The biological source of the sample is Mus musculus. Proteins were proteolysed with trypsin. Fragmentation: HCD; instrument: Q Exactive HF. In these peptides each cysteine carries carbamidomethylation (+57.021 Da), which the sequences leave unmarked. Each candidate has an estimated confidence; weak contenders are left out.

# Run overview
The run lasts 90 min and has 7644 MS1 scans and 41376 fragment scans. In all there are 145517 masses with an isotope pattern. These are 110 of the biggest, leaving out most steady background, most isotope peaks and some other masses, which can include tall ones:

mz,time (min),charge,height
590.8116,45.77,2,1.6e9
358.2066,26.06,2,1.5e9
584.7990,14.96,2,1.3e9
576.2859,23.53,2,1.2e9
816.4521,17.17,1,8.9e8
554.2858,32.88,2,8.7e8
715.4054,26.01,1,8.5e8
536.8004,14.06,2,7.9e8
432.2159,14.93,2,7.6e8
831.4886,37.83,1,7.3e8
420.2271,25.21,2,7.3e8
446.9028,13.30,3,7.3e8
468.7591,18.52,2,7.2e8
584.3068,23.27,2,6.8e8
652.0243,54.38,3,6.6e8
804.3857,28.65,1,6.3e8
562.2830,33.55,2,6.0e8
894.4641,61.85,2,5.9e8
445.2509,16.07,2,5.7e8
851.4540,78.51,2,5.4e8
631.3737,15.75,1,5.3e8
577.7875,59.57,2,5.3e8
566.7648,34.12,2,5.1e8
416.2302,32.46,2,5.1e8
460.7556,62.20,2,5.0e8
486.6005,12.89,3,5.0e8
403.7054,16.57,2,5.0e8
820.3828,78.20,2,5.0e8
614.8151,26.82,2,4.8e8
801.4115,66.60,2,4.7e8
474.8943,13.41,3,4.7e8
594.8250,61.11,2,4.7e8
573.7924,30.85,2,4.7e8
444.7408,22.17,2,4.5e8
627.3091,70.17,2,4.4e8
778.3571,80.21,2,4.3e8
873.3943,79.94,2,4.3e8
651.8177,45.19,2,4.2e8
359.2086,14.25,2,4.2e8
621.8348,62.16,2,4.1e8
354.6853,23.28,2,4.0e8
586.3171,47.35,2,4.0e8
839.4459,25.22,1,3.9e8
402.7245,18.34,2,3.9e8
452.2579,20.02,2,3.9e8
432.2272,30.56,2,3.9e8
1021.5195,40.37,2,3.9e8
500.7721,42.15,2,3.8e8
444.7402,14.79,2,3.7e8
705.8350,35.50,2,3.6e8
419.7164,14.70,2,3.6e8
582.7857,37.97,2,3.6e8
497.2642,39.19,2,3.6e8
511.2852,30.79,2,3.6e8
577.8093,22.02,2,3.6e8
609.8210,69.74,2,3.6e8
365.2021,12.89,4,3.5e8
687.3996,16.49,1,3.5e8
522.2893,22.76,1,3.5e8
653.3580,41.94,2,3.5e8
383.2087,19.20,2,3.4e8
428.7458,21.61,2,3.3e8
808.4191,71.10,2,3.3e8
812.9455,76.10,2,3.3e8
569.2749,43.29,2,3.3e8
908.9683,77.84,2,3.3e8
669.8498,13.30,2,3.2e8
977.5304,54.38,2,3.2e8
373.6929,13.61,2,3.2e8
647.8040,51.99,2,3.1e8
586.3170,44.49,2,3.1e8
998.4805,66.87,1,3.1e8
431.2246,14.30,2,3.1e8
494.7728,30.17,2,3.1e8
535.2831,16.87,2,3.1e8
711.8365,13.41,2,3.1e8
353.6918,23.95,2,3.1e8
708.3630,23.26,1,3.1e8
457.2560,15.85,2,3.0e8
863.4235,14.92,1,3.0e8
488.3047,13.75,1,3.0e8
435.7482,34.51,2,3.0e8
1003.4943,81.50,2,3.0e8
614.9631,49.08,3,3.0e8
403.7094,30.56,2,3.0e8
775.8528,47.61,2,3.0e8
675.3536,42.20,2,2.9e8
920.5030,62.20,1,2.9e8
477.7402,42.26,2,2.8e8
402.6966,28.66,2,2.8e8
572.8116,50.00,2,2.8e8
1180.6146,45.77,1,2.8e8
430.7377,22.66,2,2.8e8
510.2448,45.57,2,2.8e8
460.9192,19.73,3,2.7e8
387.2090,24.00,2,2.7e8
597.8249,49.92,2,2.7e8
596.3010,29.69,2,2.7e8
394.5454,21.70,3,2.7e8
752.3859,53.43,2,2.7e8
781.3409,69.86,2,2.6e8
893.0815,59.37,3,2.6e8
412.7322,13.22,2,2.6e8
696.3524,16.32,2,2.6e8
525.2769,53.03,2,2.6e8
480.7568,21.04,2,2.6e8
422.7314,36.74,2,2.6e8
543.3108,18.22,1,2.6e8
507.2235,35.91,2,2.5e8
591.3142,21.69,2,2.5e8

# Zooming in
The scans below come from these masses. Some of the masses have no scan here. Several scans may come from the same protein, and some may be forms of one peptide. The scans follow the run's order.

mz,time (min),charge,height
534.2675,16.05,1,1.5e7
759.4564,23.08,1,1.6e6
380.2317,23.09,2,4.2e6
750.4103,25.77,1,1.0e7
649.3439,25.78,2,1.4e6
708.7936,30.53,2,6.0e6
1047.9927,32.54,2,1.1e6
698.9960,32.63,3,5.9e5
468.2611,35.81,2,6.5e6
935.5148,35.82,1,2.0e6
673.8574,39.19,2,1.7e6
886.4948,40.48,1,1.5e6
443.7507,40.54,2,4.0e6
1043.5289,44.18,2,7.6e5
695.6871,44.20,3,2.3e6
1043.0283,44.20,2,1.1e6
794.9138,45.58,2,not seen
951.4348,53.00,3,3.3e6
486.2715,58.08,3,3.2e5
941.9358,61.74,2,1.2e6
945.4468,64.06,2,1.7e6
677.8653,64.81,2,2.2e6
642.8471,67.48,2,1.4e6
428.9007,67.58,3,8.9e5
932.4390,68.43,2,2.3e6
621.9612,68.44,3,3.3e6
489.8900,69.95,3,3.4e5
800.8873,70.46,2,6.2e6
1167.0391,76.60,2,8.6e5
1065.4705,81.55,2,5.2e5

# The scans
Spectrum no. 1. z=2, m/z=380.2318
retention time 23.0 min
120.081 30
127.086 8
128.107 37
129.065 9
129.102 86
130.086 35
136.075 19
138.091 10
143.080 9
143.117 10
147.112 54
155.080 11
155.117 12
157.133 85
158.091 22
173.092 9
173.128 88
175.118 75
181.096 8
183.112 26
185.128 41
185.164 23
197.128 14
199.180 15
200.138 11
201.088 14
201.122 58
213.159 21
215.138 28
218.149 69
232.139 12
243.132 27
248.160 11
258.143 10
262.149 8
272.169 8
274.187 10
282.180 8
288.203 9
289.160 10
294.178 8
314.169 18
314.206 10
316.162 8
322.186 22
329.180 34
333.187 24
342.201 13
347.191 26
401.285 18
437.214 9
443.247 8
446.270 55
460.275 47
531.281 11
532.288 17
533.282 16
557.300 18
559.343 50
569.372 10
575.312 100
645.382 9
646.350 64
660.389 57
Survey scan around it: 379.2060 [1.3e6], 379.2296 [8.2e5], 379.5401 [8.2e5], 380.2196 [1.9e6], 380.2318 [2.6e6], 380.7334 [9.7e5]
Interpreted peaks: 173.128: a2 | 129.102: y1-H2O | 218.149: y2 | 201.122: b2 | 660.389: y6 | 147.112: y1 | 559.343: y5 | 460.275: y4 | 130.086: y1-NH3 | 329.180: y3-H2O | 183.112: b2-H2O | 347.191: y3 | 322.186: y6-NH3^2 | 314.169: internal LEA | 342.201: internal VLE | 200.138: y2-H2O | 314.206: internal TVL | 443.247: y4-NH3 | 282.180: b3-H2O
ID: VTVLEAK [confident]

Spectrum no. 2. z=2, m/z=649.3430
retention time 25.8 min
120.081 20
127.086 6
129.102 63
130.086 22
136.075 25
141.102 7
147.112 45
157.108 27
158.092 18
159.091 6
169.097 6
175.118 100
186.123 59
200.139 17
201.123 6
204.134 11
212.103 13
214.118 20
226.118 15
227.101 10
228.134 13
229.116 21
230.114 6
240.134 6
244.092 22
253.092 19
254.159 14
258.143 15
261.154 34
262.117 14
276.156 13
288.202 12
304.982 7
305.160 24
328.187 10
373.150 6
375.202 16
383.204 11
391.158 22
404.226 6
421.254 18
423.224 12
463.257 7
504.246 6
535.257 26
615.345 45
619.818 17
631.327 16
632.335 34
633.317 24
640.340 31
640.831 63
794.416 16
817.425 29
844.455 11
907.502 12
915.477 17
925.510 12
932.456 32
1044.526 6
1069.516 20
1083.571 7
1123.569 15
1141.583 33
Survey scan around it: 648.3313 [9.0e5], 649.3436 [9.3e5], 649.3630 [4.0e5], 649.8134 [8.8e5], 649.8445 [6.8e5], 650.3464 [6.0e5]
Interpreted peaks: 175.118: y1 | 640.831: precursor-NH3^2 | 1141.583: y11 | 640.340: precursor-H2O^2 | 157.108: y1-H2O | 158.092: y1-NH3 | 915.477: y9 | 794.416: b8 | 1123.569: b11 | 254.159: b2 | 907.502: b9 | 383.204: b3 | 844.455: y8 | 1044.526: y10
ID: RPEAPTAALSER [confident]

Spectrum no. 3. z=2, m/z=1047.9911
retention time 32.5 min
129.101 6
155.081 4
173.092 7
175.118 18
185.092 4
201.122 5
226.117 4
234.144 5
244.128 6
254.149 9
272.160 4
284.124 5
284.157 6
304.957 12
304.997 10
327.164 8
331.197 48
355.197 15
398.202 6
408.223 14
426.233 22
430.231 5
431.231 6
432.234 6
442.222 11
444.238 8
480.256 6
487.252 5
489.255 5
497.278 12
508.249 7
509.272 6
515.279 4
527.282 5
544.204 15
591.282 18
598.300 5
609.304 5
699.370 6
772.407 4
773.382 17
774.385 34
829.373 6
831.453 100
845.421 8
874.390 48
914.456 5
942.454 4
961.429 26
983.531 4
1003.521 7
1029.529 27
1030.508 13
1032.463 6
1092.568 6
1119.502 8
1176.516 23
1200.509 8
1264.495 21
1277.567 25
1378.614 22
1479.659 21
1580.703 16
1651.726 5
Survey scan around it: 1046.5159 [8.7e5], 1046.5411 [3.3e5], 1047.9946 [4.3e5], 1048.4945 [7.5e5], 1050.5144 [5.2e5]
Interpreted peaks: 331.197: y3 | 874.390: y8 | 961.429: y9 | 1277.567: y13 | 1176.516: y12 | 1378.614: y14 | 426.233: b5-H2O | 1479.659: y15 | 591.282: y5 | 1580.703: y16 | 544.204: internal PGEME | 355.197: b4-H2O | 497.278: b6-H2O | 442.222: y4-H2O | 254.149: b3-H2O | 1119.502: y11 | 444.238: b5 | 173.092: b2 | 244.128: internal TAA | 1032.463: y10 | 129.101: y1-H2O | 699.370: b8-H2O | 234.144: y2 | 1651.726: y17 | 284.124: internal PGE | 201.122: internal TV | 226.117: internal TAA-H2O | 272.160: b3 | 515.279: b6 | 155.081: b2-H2O | 185.092: internal SP
ID: ATVTAATTTTGSASPGEMEPSK [confident]

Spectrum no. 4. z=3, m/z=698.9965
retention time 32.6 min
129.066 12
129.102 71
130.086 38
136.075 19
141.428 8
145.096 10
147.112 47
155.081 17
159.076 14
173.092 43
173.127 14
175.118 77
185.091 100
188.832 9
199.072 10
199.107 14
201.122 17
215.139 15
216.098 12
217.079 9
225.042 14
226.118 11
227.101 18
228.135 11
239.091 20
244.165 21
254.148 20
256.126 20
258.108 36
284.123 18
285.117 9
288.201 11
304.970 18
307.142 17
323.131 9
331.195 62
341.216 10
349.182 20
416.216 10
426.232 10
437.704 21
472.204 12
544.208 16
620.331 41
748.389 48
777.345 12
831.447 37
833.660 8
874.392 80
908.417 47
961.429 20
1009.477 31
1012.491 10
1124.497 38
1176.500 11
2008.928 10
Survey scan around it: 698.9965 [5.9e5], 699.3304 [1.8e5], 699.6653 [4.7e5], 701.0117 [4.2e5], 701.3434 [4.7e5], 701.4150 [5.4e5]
Same neutral mass as scan 3, in a different charge state and at about the same time. The peaks in common include scan 3's b2, y3, y8, y9 and y12.
Interpreted peaks: 874.392: y8 | 129.102: y1-H2O | 331.195: y3 | 147.112: y1 | 173.092: b2 | 130.086: y1-NH3 | 437.704: y8^2 | 244.165: a3 | 961.429: y9 | 256.126: internal ASP | 254.148: b3-H2O | 284.123: internal PGE | 155.081: b2-H2O | 544.208: internal PGEME | 777.345: y7 | 216.098: internal GSA | 1176.500: y12 | 426.232: b5-H2O | 1012.491: y21^2 | 145.096: a2
ID: ATVTAATTTTGSASPGEMEPSK [probable]

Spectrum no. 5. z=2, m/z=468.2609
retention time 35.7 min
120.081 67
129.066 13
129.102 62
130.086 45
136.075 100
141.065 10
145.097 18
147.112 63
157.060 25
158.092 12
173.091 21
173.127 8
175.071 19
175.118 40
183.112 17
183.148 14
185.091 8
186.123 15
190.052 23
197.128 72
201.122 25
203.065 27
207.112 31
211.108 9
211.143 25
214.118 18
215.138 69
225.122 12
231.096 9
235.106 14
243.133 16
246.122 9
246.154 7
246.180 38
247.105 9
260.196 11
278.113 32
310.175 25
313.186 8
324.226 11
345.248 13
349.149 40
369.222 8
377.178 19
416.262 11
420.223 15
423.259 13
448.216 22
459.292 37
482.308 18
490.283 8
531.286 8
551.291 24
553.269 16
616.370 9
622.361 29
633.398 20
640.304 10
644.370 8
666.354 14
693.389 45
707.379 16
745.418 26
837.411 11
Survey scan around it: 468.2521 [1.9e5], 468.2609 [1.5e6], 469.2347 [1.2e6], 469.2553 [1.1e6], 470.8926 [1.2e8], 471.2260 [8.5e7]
Interpreted peaks: 136.075: Imm-Y | 215.138: a2 | 147.112: y1 | 129.102: y1-H2O | 130.086: y1-NH3 | 693.389: y6 | 349.149: internal AYN | 246.180: y2 | 459.292: y4 | 448.216: internal AYNV | 377.178: internal YNV | 243.133: b2 | 345.248: y3 | 225.122: b2-H2O | 313.186: internal NVV
ID: ELAYNVVK [confident]

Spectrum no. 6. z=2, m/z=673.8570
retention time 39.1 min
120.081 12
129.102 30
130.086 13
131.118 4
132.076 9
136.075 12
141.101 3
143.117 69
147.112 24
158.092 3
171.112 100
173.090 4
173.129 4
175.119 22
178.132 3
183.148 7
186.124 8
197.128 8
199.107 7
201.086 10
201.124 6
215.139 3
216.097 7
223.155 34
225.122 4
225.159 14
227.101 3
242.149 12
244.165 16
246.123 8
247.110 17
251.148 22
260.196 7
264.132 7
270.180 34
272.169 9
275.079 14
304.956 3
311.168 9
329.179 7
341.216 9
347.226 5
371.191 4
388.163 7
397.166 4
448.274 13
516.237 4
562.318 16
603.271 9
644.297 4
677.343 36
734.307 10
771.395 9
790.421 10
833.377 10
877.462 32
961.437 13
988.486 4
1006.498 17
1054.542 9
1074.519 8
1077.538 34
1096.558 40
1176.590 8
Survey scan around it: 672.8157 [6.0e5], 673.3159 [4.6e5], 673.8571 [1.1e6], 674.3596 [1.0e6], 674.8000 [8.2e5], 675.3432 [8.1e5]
Interpreted peaks: 171.112: b2 | 143.117: a2 | 677.343: y6 | 1077.538: y10 | 270.180: b3 | 877.462: y8 | 129.102: y1-H2O | 147.112: y1 | 1006.498: y9 | 562.318: y5 | 130.086: y1-NH3 | 448.274: y4 | 790.421: y7 | 201.086: internal AE | 341.216: b4 | 260.196: y2 | 216.097: internal NT | 201.124: internal SL | 347.226: y3 | 988.486: y9-H2O | 173.090: internal AE-CO | 173.129: internal SL-CO
ID: AVVAESLN(+0.98)NTSIK [probable]

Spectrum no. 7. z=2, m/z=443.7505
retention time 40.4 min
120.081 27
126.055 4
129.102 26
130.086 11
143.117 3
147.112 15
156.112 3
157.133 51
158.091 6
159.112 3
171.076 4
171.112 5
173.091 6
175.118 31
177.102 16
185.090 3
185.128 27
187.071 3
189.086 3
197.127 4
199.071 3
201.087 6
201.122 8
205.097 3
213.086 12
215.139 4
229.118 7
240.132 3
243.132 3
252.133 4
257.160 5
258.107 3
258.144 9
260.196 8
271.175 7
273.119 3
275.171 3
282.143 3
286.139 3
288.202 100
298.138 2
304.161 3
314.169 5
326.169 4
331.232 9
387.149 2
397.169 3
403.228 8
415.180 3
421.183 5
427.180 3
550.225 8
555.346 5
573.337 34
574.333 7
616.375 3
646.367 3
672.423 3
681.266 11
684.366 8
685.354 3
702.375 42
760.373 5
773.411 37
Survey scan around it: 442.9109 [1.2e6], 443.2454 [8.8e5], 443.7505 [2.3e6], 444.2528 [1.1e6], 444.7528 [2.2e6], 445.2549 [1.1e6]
Interpreted peaks: 288.202: y2 | 157.133: a2 | 702.375: y6 | 773.411: y7 | 573.337: y5 | 175.118: y1 | 185.128: b2 | 684.366: y6-H2O | 201.122: internal LD-CO | 403.228: y3 | 229.118: internal LD | 271.175: y2-NH3 | 173.091: internal AE-CO | 201.087: internal AE | 158.091: y1-NH3 | 314.169: b3 | 171.112: internal GL | 143.117: internal GL-CO | 286.139: internal GLD | 685.354: y6-NH3 | 415.180: internal EGLD | 187.071: internal EG | 258.107: internal AEG
ID: LAEGLDIR [confident]

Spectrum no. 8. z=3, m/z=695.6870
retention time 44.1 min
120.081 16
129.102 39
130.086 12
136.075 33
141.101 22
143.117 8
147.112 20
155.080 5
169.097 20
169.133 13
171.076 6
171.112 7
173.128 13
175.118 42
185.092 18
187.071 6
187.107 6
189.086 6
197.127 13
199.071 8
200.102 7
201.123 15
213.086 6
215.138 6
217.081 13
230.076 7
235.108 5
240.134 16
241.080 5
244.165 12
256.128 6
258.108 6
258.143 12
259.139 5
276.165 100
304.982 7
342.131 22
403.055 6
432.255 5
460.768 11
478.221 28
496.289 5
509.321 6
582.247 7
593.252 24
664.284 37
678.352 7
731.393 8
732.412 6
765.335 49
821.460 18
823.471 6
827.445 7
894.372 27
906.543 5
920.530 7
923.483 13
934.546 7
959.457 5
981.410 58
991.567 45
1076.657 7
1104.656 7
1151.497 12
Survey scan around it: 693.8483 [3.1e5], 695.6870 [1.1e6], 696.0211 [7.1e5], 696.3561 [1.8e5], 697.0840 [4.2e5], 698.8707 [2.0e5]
Interpreted peaks: 276.165: y2 | 981.410: y9 | 765.335: y7 | 991.567: b11 | 175.118: y1 | 664.284: y6 | 478.221: y4 | 894.372: y8 | 593.252: y5 | 141.101: a2 | 169.097: b2 | 821.460: b9 | 240.134: b3 | 201.123: internal LS | 197.127: internal TL-H2O | 173.128: internal LS-CO | 217.081: internal SE | 258.143: internal GLS | 143.117: internal LG-CO | 199.071: internal SE-H2O | 1104.656: b12 | 934.546: b10 | 171.112: internal LG | 1076.657: a12 | 189.086: internal SE-CO | 509.321: b5 | 187.071: internal AD | 215.138: internal TL | 259.139: y2-NH3 | 906.543: a10 | 155.080: internal PG | 496.289: b11^2
ID: APAIRPGGTLGLSETADSDTR [confident]

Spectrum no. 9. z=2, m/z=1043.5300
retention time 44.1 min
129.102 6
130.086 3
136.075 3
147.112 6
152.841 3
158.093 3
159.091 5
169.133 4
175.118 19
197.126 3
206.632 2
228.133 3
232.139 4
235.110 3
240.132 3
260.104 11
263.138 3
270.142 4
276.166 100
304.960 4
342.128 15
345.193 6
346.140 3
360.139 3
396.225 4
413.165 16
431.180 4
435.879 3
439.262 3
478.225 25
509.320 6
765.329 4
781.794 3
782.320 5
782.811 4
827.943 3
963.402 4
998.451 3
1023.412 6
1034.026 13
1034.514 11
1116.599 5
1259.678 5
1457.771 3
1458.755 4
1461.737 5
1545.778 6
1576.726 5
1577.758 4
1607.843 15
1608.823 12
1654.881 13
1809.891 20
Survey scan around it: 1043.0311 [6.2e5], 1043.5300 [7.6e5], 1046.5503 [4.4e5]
Interpreted peaks: 276.166: y2 | 478.225: y4 | 1809.891: b19 | 175.118: y1 | 1607.843: b17 | 1034.026: precursor-H2O^2 | 1034.514: precursor-NH3^2 | 509.320: b5 | 1576.726: y16 | 963.402: y9-H2O | 765.329: y7 | 240.132: b3 | 158.093: y1-NH3
ID: APAIRPGGTLGLSETADSDTR with an M+1 precursor [probable]

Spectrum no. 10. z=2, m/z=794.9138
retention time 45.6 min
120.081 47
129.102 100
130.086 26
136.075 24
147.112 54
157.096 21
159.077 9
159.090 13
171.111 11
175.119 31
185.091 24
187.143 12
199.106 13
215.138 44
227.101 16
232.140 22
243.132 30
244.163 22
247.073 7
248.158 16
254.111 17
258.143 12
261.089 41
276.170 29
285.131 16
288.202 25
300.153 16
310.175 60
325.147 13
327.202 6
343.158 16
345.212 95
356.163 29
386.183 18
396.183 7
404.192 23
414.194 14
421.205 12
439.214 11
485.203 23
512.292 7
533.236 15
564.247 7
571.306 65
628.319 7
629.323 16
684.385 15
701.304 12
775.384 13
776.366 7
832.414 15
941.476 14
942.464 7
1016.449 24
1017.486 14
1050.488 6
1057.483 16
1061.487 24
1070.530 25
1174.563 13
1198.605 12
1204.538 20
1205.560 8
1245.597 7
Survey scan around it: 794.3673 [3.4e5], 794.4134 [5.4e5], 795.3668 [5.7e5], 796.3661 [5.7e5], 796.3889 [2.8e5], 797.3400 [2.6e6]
Interpreted peaks: 129.102: y1-H2O | 345.212: y3 | 571.306: y5 | 147.112: y1 | 120.081: Imm-F | 215.138: a2 | 243.132: b2 | 130.086: y1-NH3 | 1070.530: y9 | 629.323: b5-H2O | 248.158: y2 | 684.385: y6 | 941.476: y8 | 775.384: b6 | 1198.605: y10 | 327.202: y3-H2O
ID: ELFKEQEIPEPTK with an M+1 precursor [confident]

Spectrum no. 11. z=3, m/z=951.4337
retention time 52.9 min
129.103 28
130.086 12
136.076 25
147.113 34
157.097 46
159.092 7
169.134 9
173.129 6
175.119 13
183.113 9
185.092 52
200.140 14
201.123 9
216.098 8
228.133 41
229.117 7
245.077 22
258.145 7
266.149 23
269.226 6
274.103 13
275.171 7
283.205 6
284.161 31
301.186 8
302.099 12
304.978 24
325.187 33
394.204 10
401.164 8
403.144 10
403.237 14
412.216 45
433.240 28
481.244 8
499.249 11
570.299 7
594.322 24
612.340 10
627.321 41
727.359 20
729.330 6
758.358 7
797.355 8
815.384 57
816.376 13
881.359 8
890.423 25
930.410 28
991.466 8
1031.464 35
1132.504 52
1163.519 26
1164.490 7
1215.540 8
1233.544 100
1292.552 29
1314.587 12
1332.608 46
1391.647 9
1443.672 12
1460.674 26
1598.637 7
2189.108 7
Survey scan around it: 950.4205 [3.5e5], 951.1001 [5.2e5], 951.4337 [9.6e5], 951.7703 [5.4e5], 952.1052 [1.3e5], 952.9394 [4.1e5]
Interpreted peaks: 1233.544: y12 | 815.384: y8 | 185.092: b2 | 1132.504: y11 | 1332.608: y13 | 157.097: a2 | 412.216: b4 | 627.321: y6 | 228.133: internal VQ | 1031.464: y10 | 147.113: y1 | 325.187: internal PVQ | 284.161: b3 | 1292.552: b12 | 433.240: y4 | 129.103: y1-H2O | 930.410: y9 | 1163.519: b11 | 1460.674: y14 | 890.423: b8 | 136.076: Imm-Y | 594.322: b6-H2O | 266.149: b3-H2O | 245.077: internal DE | 727.359: b7 | 200.140: internal VQ-CO | 274.103: internal TGD | 1314.587: y13-H2O | 1443.672: y14-NH3 | 302.099: internal GDE | 130.086: y1-NH3 | 499.249: b5 | 403.144: internal TGDE | 394.204: b4-H2O | 612.340: b6 | 183.113: internal SI-H2O | 1391.647: b13 | 201.123: internal SI | 216.098: internal QS | 481.244: b5-H2O | 1215.540: y12-H2O | 991.466: b9 | 401.164: internal GDEV | 570.299: y5 | 258.145: y2-NH3 | 275.171: y2 | 758.358: y7 | 229.117: internal ID | 173.129: internal SI-CO
ID: SPVQSIDYTGDEVQVTTTDGMGHSAQK with an M+1 precursor [confident]

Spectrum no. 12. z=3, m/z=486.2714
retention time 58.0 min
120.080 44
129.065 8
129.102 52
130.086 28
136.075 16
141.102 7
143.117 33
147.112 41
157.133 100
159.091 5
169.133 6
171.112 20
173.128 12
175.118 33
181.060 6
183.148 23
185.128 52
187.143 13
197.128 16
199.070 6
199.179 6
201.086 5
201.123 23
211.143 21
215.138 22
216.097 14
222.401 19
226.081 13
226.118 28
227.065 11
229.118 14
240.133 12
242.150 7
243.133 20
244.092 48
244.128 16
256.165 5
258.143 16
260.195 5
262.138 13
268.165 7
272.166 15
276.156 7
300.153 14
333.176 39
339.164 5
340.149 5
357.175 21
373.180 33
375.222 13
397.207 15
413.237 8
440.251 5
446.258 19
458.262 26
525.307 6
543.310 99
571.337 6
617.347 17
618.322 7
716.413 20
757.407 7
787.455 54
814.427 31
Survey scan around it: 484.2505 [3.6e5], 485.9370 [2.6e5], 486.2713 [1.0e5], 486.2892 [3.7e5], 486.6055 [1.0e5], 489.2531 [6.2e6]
Interpreted peaks: 543.310: y5 | 129.102: y1-H2O | 147.112: y1 | 333.176: y3 | 814.427: b7 | 130.086: y1-NH3 | 226.118: b2-H2O | 458.262: b4 | 357.175: internal LQD | 446.258: y4 | 244.128: b2 | 258.143: y2-H2O | 397.207: internal PLGE | 300.153: internal LGE | 757.407: y7 | 276.156: y2 | 268.165: internal PLG | 571.337: b5 | 525.307: y5-H2O | 440.251: b4-H2O
ID: DKTLLQDVPLGEK with an M+1 precursor [confident]

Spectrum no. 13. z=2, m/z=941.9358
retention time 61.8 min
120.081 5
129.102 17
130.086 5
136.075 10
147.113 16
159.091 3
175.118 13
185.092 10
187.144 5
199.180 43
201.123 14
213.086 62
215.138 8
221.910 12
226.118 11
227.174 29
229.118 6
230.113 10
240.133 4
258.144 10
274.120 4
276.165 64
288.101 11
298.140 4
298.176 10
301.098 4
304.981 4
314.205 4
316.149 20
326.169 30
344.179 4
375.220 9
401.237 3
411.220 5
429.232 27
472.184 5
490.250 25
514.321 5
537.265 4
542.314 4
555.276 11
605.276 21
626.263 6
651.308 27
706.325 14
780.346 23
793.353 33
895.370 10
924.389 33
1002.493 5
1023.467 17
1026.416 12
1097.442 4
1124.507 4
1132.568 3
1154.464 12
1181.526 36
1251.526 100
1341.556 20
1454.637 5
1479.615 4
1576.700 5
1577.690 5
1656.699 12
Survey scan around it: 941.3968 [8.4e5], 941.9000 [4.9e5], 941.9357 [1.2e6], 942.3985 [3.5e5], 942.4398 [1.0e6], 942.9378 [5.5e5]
Interpreted peaks: 199.180: a2 | 1181.526: y11 | 924.389: y8 | 793.353: y7 | 227.174: b2 | 429.232: b4 | 490.250: y4 | 605.276: y5 | 1341.556: y12 | 316.149: internal LSD | 1023.467: y9 | 129.102: y1-H2O | 147.113: y1 | 706.325: y6 | 1656.699: y15 | 258.144: y2-H2O | 375.220: y3 | 130.086: y1-NH3 | 1454.637: y13 | 514.321: a5 | 411.220: b4-H2O | 298.140: internal LSD-H2O | 1124.507: y10 | 314.205: b3 | 542.314: b5 | 401.237: a4
ID: LLSDLCGTVMSTN(+0.98)DVEK [confident]

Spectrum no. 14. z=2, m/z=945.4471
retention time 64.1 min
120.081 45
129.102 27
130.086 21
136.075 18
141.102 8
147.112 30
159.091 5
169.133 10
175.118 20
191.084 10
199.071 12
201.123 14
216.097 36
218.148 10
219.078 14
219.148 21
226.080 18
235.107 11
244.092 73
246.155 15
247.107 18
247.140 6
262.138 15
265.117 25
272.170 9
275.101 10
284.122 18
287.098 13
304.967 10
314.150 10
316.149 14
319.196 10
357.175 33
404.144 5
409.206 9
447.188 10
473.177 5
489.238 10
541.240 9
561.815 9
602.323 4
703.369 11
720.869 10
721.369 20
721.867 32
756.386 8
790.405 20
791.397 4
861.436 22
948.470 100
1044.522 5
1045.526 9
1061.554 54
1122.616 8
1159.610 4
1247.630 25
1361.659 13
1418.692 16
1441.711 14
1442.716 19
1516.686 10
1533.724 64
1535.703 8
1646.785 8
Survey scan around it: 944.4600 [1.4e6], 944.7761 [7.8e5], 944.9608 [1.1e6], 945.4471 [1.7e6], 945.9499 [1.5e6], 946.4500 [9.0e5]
Interpreted peaks: 948.470: y9 | 244.092: b2 | 1533.724: y14 | 1061.554: y10 | 216.097: a2 | 357.175: b3 | 1247.630: y11 | 861.436: y8 | 790.405: y7 | 175.118: y1 | 226.080: b2-H2O | 1418.692: y13 | 246.155: y2 | 201.123: internal IS | 287.098: internal N(+0.98)GN | 703.369: y6 | 489.238: y4 | 1516.686: y14-NH3 | 159.091: Imm-W | 473.177: internal N(+0.98)GNW | 1044.522: y10-NH3 | 602.323: y5
ID: NEIN(+0.98)GNWISASTINEAR [confident]

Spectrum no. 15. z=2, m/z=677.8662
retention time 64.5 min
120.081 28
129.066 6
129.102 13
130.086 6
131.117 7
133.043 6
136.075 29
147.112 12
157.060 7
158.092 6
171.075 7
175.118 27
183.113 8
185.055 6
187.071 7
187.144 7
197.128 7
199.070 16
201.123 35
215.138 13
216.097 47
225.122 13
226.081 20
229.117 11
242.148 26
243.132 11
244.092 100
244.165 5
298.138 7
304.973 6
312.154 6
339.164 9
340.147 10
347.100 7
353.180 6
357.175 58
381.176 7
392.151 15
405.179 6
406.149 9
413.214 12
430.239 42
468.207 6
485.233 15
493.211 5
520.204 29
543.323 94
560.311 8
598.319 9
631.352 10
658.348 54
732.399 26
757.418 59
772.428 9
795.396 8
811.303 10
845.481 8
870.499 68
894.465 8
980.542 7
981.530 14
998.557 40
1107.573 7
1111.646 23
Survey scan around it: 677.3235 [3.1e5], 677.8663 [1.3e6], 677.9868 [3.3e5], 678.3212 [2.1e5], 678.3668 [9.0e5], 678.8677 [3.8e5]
Interpreted peaks: 244.092: b2 | 543.323: y5 | 870.499: y8 | 757.418: y7 | 357.175: b3 | 658.348: y6 | 216.097: a2 | 430.239: y4 | 998.557: y9 | 201.123: internal DL-CO | 175.118: y1 | 242.148: internal LQ | 1111.646: y10 | 226.081: b2-H2O | 485.233: b4 | 981.530: y9-NH3 | 215.138: internal EL-CO | 225.122: internal EL-H2O | 413.214: y4-NH3 | 243.132: internal EL | 229.117: internal DL | 340.147: b3-NH3 | 598.319: b5 | 339.164: b3-H2O | 980.542: y9-H2O | 158.092: y1-NH3 | 468.207: b4-NH3
ID: NELQLVDLPTGR [confident]

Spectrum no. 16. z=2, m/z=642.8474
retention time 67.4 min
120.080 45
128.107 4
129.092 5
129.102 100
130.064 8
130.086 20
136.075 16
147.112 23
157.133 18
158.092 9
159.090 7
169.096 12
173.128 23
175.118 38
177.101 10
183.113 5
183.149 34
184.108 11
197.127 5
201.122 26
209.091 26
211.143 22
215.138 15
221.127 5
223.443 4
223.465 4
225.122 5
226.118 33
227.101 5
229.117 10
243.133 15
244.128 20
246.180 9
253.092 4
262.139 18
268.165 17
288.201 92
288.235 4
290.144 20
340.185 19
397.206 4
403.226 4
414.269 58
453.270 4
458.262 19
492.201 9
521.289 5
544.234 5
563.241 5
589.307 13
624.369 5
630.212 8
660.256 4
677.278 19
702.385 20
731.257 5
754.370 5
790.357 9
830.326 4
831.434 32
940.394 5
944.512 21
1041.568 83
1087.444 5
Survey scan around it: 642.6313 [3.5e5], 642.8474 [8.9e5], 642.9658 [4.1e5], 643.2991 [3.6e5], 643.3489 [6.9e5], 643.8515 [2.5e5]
Interpreted peaks: 288.201: y2 | 1041.568: y8 | 175.118: y1 | 226.118: b2-H2O | 831.434: y6 | 944.512: y7 | 702.385: y5 | 244.128: b2 | 340.185: b6-NH3^2 | 589.307: y4 | 158.092: y1-NH3 | 159.090: Imm-W | 227.101: b2-NH3 | 544.234: internal ELWD | 521.289: y8^2 | 754.370: internal PLELWD | 403.226: y3 | 453.270: internal PLEL
ID: DKPLELWDIR [confident]

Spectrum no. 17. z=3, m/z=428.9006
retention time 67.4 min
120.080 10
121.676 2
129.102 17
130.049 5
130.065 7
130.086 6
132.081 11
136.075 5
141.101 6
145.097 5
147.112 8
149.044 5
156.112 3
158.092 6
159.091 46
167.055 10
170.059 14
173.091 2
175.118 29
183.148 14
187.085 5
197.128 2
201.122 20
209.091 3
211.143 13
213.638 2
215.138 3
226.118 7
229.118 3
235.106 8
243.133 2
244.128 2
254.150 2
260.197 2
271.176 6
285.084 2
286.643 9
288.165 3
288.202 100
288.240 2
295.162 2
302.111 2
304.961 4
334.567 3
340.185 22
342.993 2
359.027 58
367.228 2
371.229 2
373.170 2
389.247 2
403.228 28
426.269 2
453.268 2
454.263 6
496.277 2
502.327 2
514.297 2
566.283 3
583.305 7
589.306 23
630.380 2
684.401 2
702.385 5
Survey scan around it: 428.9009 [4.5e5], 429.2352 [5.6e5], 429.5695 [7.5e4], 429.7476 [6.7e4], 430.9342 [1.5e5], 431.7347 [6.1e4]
Same neutral mass as scan 16, at another charge and at about the same time. Recurring here: scan 16's b2, y1, y2, y3, y4 and y5.
Interpreted peaks: 288.202: y2 | 159.091: Imm-W | 175.118: y1 | 403.228: y3 | 589.306: y4 | 340.185: b6-NH3^2 | 201.122: internal DI-CO | 183.148: internal PL-CO | 211.143: internal PL | 286.643: y4-NH3^2 | 583.305: b5 | 226.118: b2-H2O | 271.176: y2-NH3 | 158.092: y1-NH3 | 454.263: b4 | 702.385: y5 | 566.283: b5-NH3 | 229.118: internal DI | 215.138: internal LE-CO | 426.269: a4 | 244.128: b2 | 453.268: internal PLEL | 302.111: internal WD | 243.133: internal LE
ID: DKPLELWDIR [confident]

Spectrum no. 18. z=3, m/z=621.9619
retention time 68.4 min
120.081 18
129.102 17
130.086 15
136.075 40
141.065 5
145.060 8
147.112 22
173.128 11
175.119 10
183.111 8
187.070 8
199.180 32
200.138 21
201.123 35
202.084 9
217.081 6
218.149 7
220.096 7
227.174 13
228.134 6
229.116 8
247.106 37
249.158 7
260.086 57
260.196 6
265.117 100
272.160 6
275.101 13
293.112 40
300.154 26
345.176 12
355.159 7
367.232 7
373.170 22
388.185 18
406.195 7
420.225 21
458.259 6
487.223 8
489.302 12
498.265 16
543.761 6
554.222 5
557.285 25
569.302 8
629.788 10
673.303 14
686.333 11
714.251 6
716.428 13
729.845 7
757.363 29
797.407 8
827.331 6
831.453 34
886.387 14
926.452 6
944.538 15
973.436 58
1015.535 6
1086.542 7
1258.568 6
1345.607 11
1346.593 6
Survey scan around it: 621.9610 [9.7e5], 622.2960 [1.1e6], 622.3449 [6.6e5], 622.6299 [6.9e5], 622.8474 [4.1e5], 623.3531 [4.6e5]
Interpreted peaks: 265.117: a2 | 973.436: y8 | 260.086: internal SGD | 293.112: b2 | 136.075: Imm-Y | 201.123: internal LS | 199.180: internal LL-CO | 757.363: y6 | 557.285: y4 | 147.112: y1 | 373.170: internal LSGD | 420.225: y3 | 388.185: b3-H2O | 129.102: y1-H2O | 130.086: y1-NH3 | 673.303: y12^2 | 275.101: b2-H2O | 227.174: internal LL | 173.128: internal LS-CO | 686.333: y5 | 1345.607: y12 | 629.788: y11^2 | 487.223: y8^2 | 229.116: internal DI | 183.111: internal LS-H2O | 145.060: internal SG | 406.195: b3 | 729.845: y13^2 | 260.196: y2 | 1258.568: y11 | 217.081: internal SE | 543.761: y9^2
ID: EYLLSGDISEAEHCLK [confident]

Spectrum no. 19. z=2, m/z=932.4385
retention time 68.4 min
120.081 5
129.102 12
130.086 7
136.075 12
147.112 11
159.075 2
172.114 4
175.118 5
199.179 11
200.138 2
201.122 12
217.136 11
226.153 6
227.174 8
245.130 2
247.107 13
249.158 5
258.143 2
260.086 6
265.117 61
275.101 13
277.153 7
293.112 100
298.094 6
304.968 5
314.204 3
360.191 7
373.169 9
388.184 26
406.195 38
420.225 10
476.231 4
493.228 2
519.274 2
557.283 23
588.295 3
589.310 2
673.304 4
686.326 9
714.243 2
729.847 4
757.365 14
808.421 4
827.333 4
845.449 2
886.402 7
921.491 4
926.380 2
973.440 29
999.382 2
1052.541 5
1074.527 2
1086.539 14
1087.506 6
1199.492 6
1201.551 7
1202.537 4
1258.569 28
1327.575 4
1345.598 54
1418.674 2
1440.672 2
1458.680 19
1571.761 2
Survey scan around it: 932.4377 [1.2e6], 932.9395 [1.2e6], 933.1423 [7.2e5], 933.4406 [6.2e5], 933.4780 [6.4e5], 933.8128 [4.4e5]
Same neutral mass as scan 18, in a different charge state and at about the same time. Shared peaks include scan 18's y4, y5, y6, y8, y11, y12, y12^2 and y13^2.
Interpreted peaks: 293.112: b2 | 265.117: a2 | 1345.598: y12 | 406.195: b3 | 973.440: y8 | 1258.569: y11 | 388.184: b3-H2O | 557.283: y4 | 1458.680: y13 | 757.365: y6 | 275.101: b2-H2O | 136.075: Imm-Y | 201.122: internal LS | 129.102: y1-H2O | 147.112: y1 | 199.179: internal LL-CO | 420.225: y3 | 686.326: y5 | 373.169: internal LSGD | 227.174: internal LL | 277.153: internal YL | 1201.551: y10 | 130.086: y1-NH3 | 886.402: y7 | 260.086: internal SGD | 298.094: internal HC | 249.158: internal YL-CO | 729.847: y13^2 | 673.304: y12^2 | 1327.575: y12-H2O | 588.295: b5-H2O | 314.204: internal LLS | 1440.672: y13-H2O | 1571.761: y14 | 258.143: internal LSG | 519.274: b4
ID: EYLLSGDISEAEHCLK [confident]

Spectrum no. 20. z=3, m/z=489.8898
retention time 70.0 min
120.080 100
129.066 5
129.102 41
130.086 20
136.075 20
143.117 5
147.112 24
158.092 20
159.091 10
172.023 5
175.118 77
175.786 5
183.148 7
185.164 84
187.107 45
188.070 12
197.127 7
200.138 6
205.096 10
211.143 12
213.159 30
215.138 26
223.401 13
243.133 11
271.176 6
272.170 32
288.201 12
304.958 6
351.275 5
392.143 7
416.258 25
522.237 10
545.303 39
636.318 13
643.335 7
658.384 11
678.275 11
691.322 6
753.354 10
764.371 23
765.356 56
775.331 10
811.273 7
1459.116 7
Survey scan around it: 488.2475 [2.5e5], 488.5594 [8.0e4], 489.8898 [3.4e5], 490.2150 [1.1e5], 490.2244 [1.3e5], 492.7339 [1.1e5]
Interpreted peaks: none made
ID: no reliable match

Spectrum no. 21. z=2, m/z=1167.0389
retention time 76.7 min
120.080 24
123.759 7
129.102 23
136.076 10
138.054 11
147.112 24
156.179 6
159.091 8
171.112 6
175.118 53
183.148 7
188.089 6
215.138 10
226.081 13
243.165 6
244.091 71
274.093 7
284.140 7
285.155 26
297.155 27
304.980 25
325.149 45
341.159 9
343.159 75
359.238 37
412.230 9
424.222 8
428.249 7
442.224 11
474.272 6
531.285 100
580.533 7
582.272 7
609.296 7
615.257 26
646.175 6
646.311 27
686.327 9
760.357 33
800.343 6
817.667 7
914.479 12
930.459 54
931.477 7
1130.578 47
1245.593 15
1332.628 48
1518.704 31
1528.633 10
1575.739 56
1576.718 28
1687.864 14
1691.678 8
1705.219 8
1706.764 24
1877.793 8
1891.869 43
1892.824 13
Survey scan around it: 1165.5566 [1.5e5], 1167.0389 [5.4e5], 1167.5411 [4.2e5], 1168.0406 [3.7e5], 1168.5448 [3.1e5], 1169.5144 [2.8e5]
Interpreted peaks: 531.285: y5 | 343.159: b3 | 244.091: b2 | 1575.739: y15 | 930.459: y9 | 175.118: y1 | 1332.628: y13 | 1130.578: y11 | 325.149: b3-H2O | 1891.869: y18 | 359.238: y3 | 760.357: y7 | 1518.704: y14 | 646.311: y6 | 285.155: internal VGQ | 1706.764: y16 | 1245.593: y12 | 226.081: b2-H2O | 442.224: b4 | 424.222: b4-H2O | 159.091: Imm-W | 609.296: b6-H2O | 474.272: y4 | 171.112: internal LG
ID: ENVVGQMGWSDSLGLNN(+0.98)GDLAR [confident]

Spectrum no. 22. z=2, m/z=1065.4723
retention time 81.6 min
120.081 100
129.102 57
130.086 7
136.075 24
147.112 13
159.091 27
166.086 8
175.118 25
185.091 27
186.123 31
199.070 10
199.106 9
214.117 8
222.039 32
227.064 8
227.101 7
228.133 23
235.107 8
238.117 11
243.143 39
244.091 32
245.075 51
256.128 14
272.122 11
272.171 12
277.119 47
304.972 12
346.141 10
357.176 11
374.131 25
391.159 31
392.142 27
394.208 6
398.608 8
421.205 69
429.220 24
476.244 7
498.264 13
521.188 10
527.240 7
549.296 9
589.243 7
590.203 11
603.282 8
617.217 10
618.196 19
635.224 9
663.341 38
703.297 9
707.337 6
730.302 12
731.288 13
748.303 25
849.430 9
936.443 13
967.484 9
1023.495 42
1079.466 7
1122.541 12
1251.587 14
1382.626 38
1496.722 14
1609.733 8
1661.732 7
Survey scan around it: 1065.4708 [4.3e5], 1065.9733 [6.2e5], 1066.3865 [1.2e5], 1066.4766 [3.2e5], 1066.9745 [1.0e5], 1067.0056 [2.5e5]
Interpreted peaks: 120.081: Imm-F | 421.205: y4 | 245.075: b2 | 1023.495: y10 | 243.143: internal GGK | 663.341: y7 | 1382.626: y13 | 244.091: internal EN | 391.159: internal FEN | 186.123: internal GK | 185.091: internal PS | 159.091: Imm-W | 392.142: b3 | 374.131: b3-H2O | 748.303: b6 | 429.220: internal WGGK | 228.133: internal NI | 618.196: b5-NH3 | 256.128: internal PSA | 1251.587: y12 | 936.443: y9 | 731.288: b6-NH3 | 730.302: b6-H2O | 1122.541: y11 | 238.117: internal PSA-H2O | 357.176: internal ENI | 521.188: b4 | 617.217: b5-H2O | 549.296: y5 | 849.430: y8 | 635.224: b5 | 227.064: b2-H2O | 166.086: y1 | 1609.733: y15
ID: EDFENIMEVSSWGGKPSAF [confident]

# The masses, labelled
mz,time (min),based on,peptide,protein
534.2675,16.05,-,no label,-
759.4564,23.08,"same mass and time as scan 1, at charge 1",VTVLEAK,Kdm1b
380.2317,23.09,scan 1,VTVLEAK,Kdm1b
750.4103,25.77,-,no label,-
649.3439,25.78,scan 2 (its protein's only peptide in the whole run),RPEAPTAALSER,Rcan3 (rests on one peptide)
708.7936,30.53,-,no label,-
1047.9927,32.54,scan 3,ATVTAATTTTGSASPGEMEPSK,Kdm1b
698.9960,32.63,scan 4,ATVTAATTTTGSASPGEMEPSK,Kdm1b
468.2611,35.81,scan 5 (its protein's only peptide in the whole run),ELAYNVVK,Pramel1 (rests on one peptide)
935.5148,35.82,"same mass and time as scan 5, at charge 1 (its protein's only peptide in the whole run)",ELAYNVVK,Pramel1 (rests on one peptide)
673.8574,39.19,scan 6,AVVAESLN(+0.98)NTSIK,Rfc1
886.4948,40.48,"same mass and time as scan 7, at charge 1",LAEGLDIR,Kdm1b
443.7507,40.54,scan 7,LAEGLDIR,Kdm1b
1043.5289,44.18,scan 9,APAIRPGGTLGLSETADSDTR with an M+1 precursor,Tnks1bp1
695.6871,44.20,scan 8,APAIRPGGTLGLSETADSDTR,Tnks1bp1
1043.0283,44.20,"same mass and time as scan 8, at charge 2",APAIRPGGTLGLSETADSDTR,Tnks1bp1
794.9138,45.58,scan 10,ELFKEQEIPEPTK with an M+1 precursor,Kdm1b
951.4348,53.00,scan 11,SPVQSIDYTGDEVQVTTTDGMGHSAQK with an M+1 precursor,Kdm1b
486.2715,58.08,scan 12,DKTLLQDVPLGEK with an M+1 precursor,Kdm1b
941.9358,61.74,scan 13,LLSDLCGTVMSTN(+0.98)DVEK,Pdcd4
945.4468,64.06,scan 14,NEIN(+0.98)GNWISASTINEAR,Pdcd4
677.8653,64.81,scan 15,NELQLVDLPTGR,Wdr11
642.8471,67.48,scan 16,DKPLELWDIR,Wdr11
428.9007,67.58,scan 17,DKPLELWDIR,Wdr11
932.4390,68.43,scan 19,EYLLSGDISEAEHCLK,Pdcd4
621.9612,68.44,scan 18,EYLLSGDISEAEHCLK,Pdcd4
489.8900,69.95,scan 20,no label,-
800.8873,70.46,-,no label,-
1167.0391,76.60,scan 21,ENVVGQMGWSDSLGLNN(+0.98)GDLAR,Tnks1bp1
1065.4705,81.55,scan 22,EDFENIMEVSSWGGKPSAF,Rfc1

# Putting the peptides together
- Scans 1, 3, 4, 7, 10, 11 and 12: 6 peptides of Lysine-specific histone demethylase 1B (Kdm1b, Q8CIG3). These scans cover residues 240-261, 414-420, 506-518, 592-599, 602-628 and 743-755 of its 826 residues.
- Scans 6 and 22: 2 peptides of Replication factor C subunit 1 (Rfc1, P35601). These scans cover residues 672-684 and 1017-1035 of its 1131 residues.
- Scans 8, 9 and 21: 2 peptides of 182 kDa tankyrase-1-binding protein (Tnks1bp1, P58871). These scans cover residues 1179-1200 and 1576-1596 of its 1720 residues.
- Scans 13, 14, 18 and 19: 3 peptides of Programmed cell death protein 4 (Pdcd4, Q61823). These scans cover residues 38-54, 222-238 and 337-352 of its 469 residues.
- Scans 15, 16 and 17: 2 peptides of WD repeat-containing protein 11 (Wdr11, Q8K1X1). These scans cover residues 544-555 and 588-597 of its 1223 residues.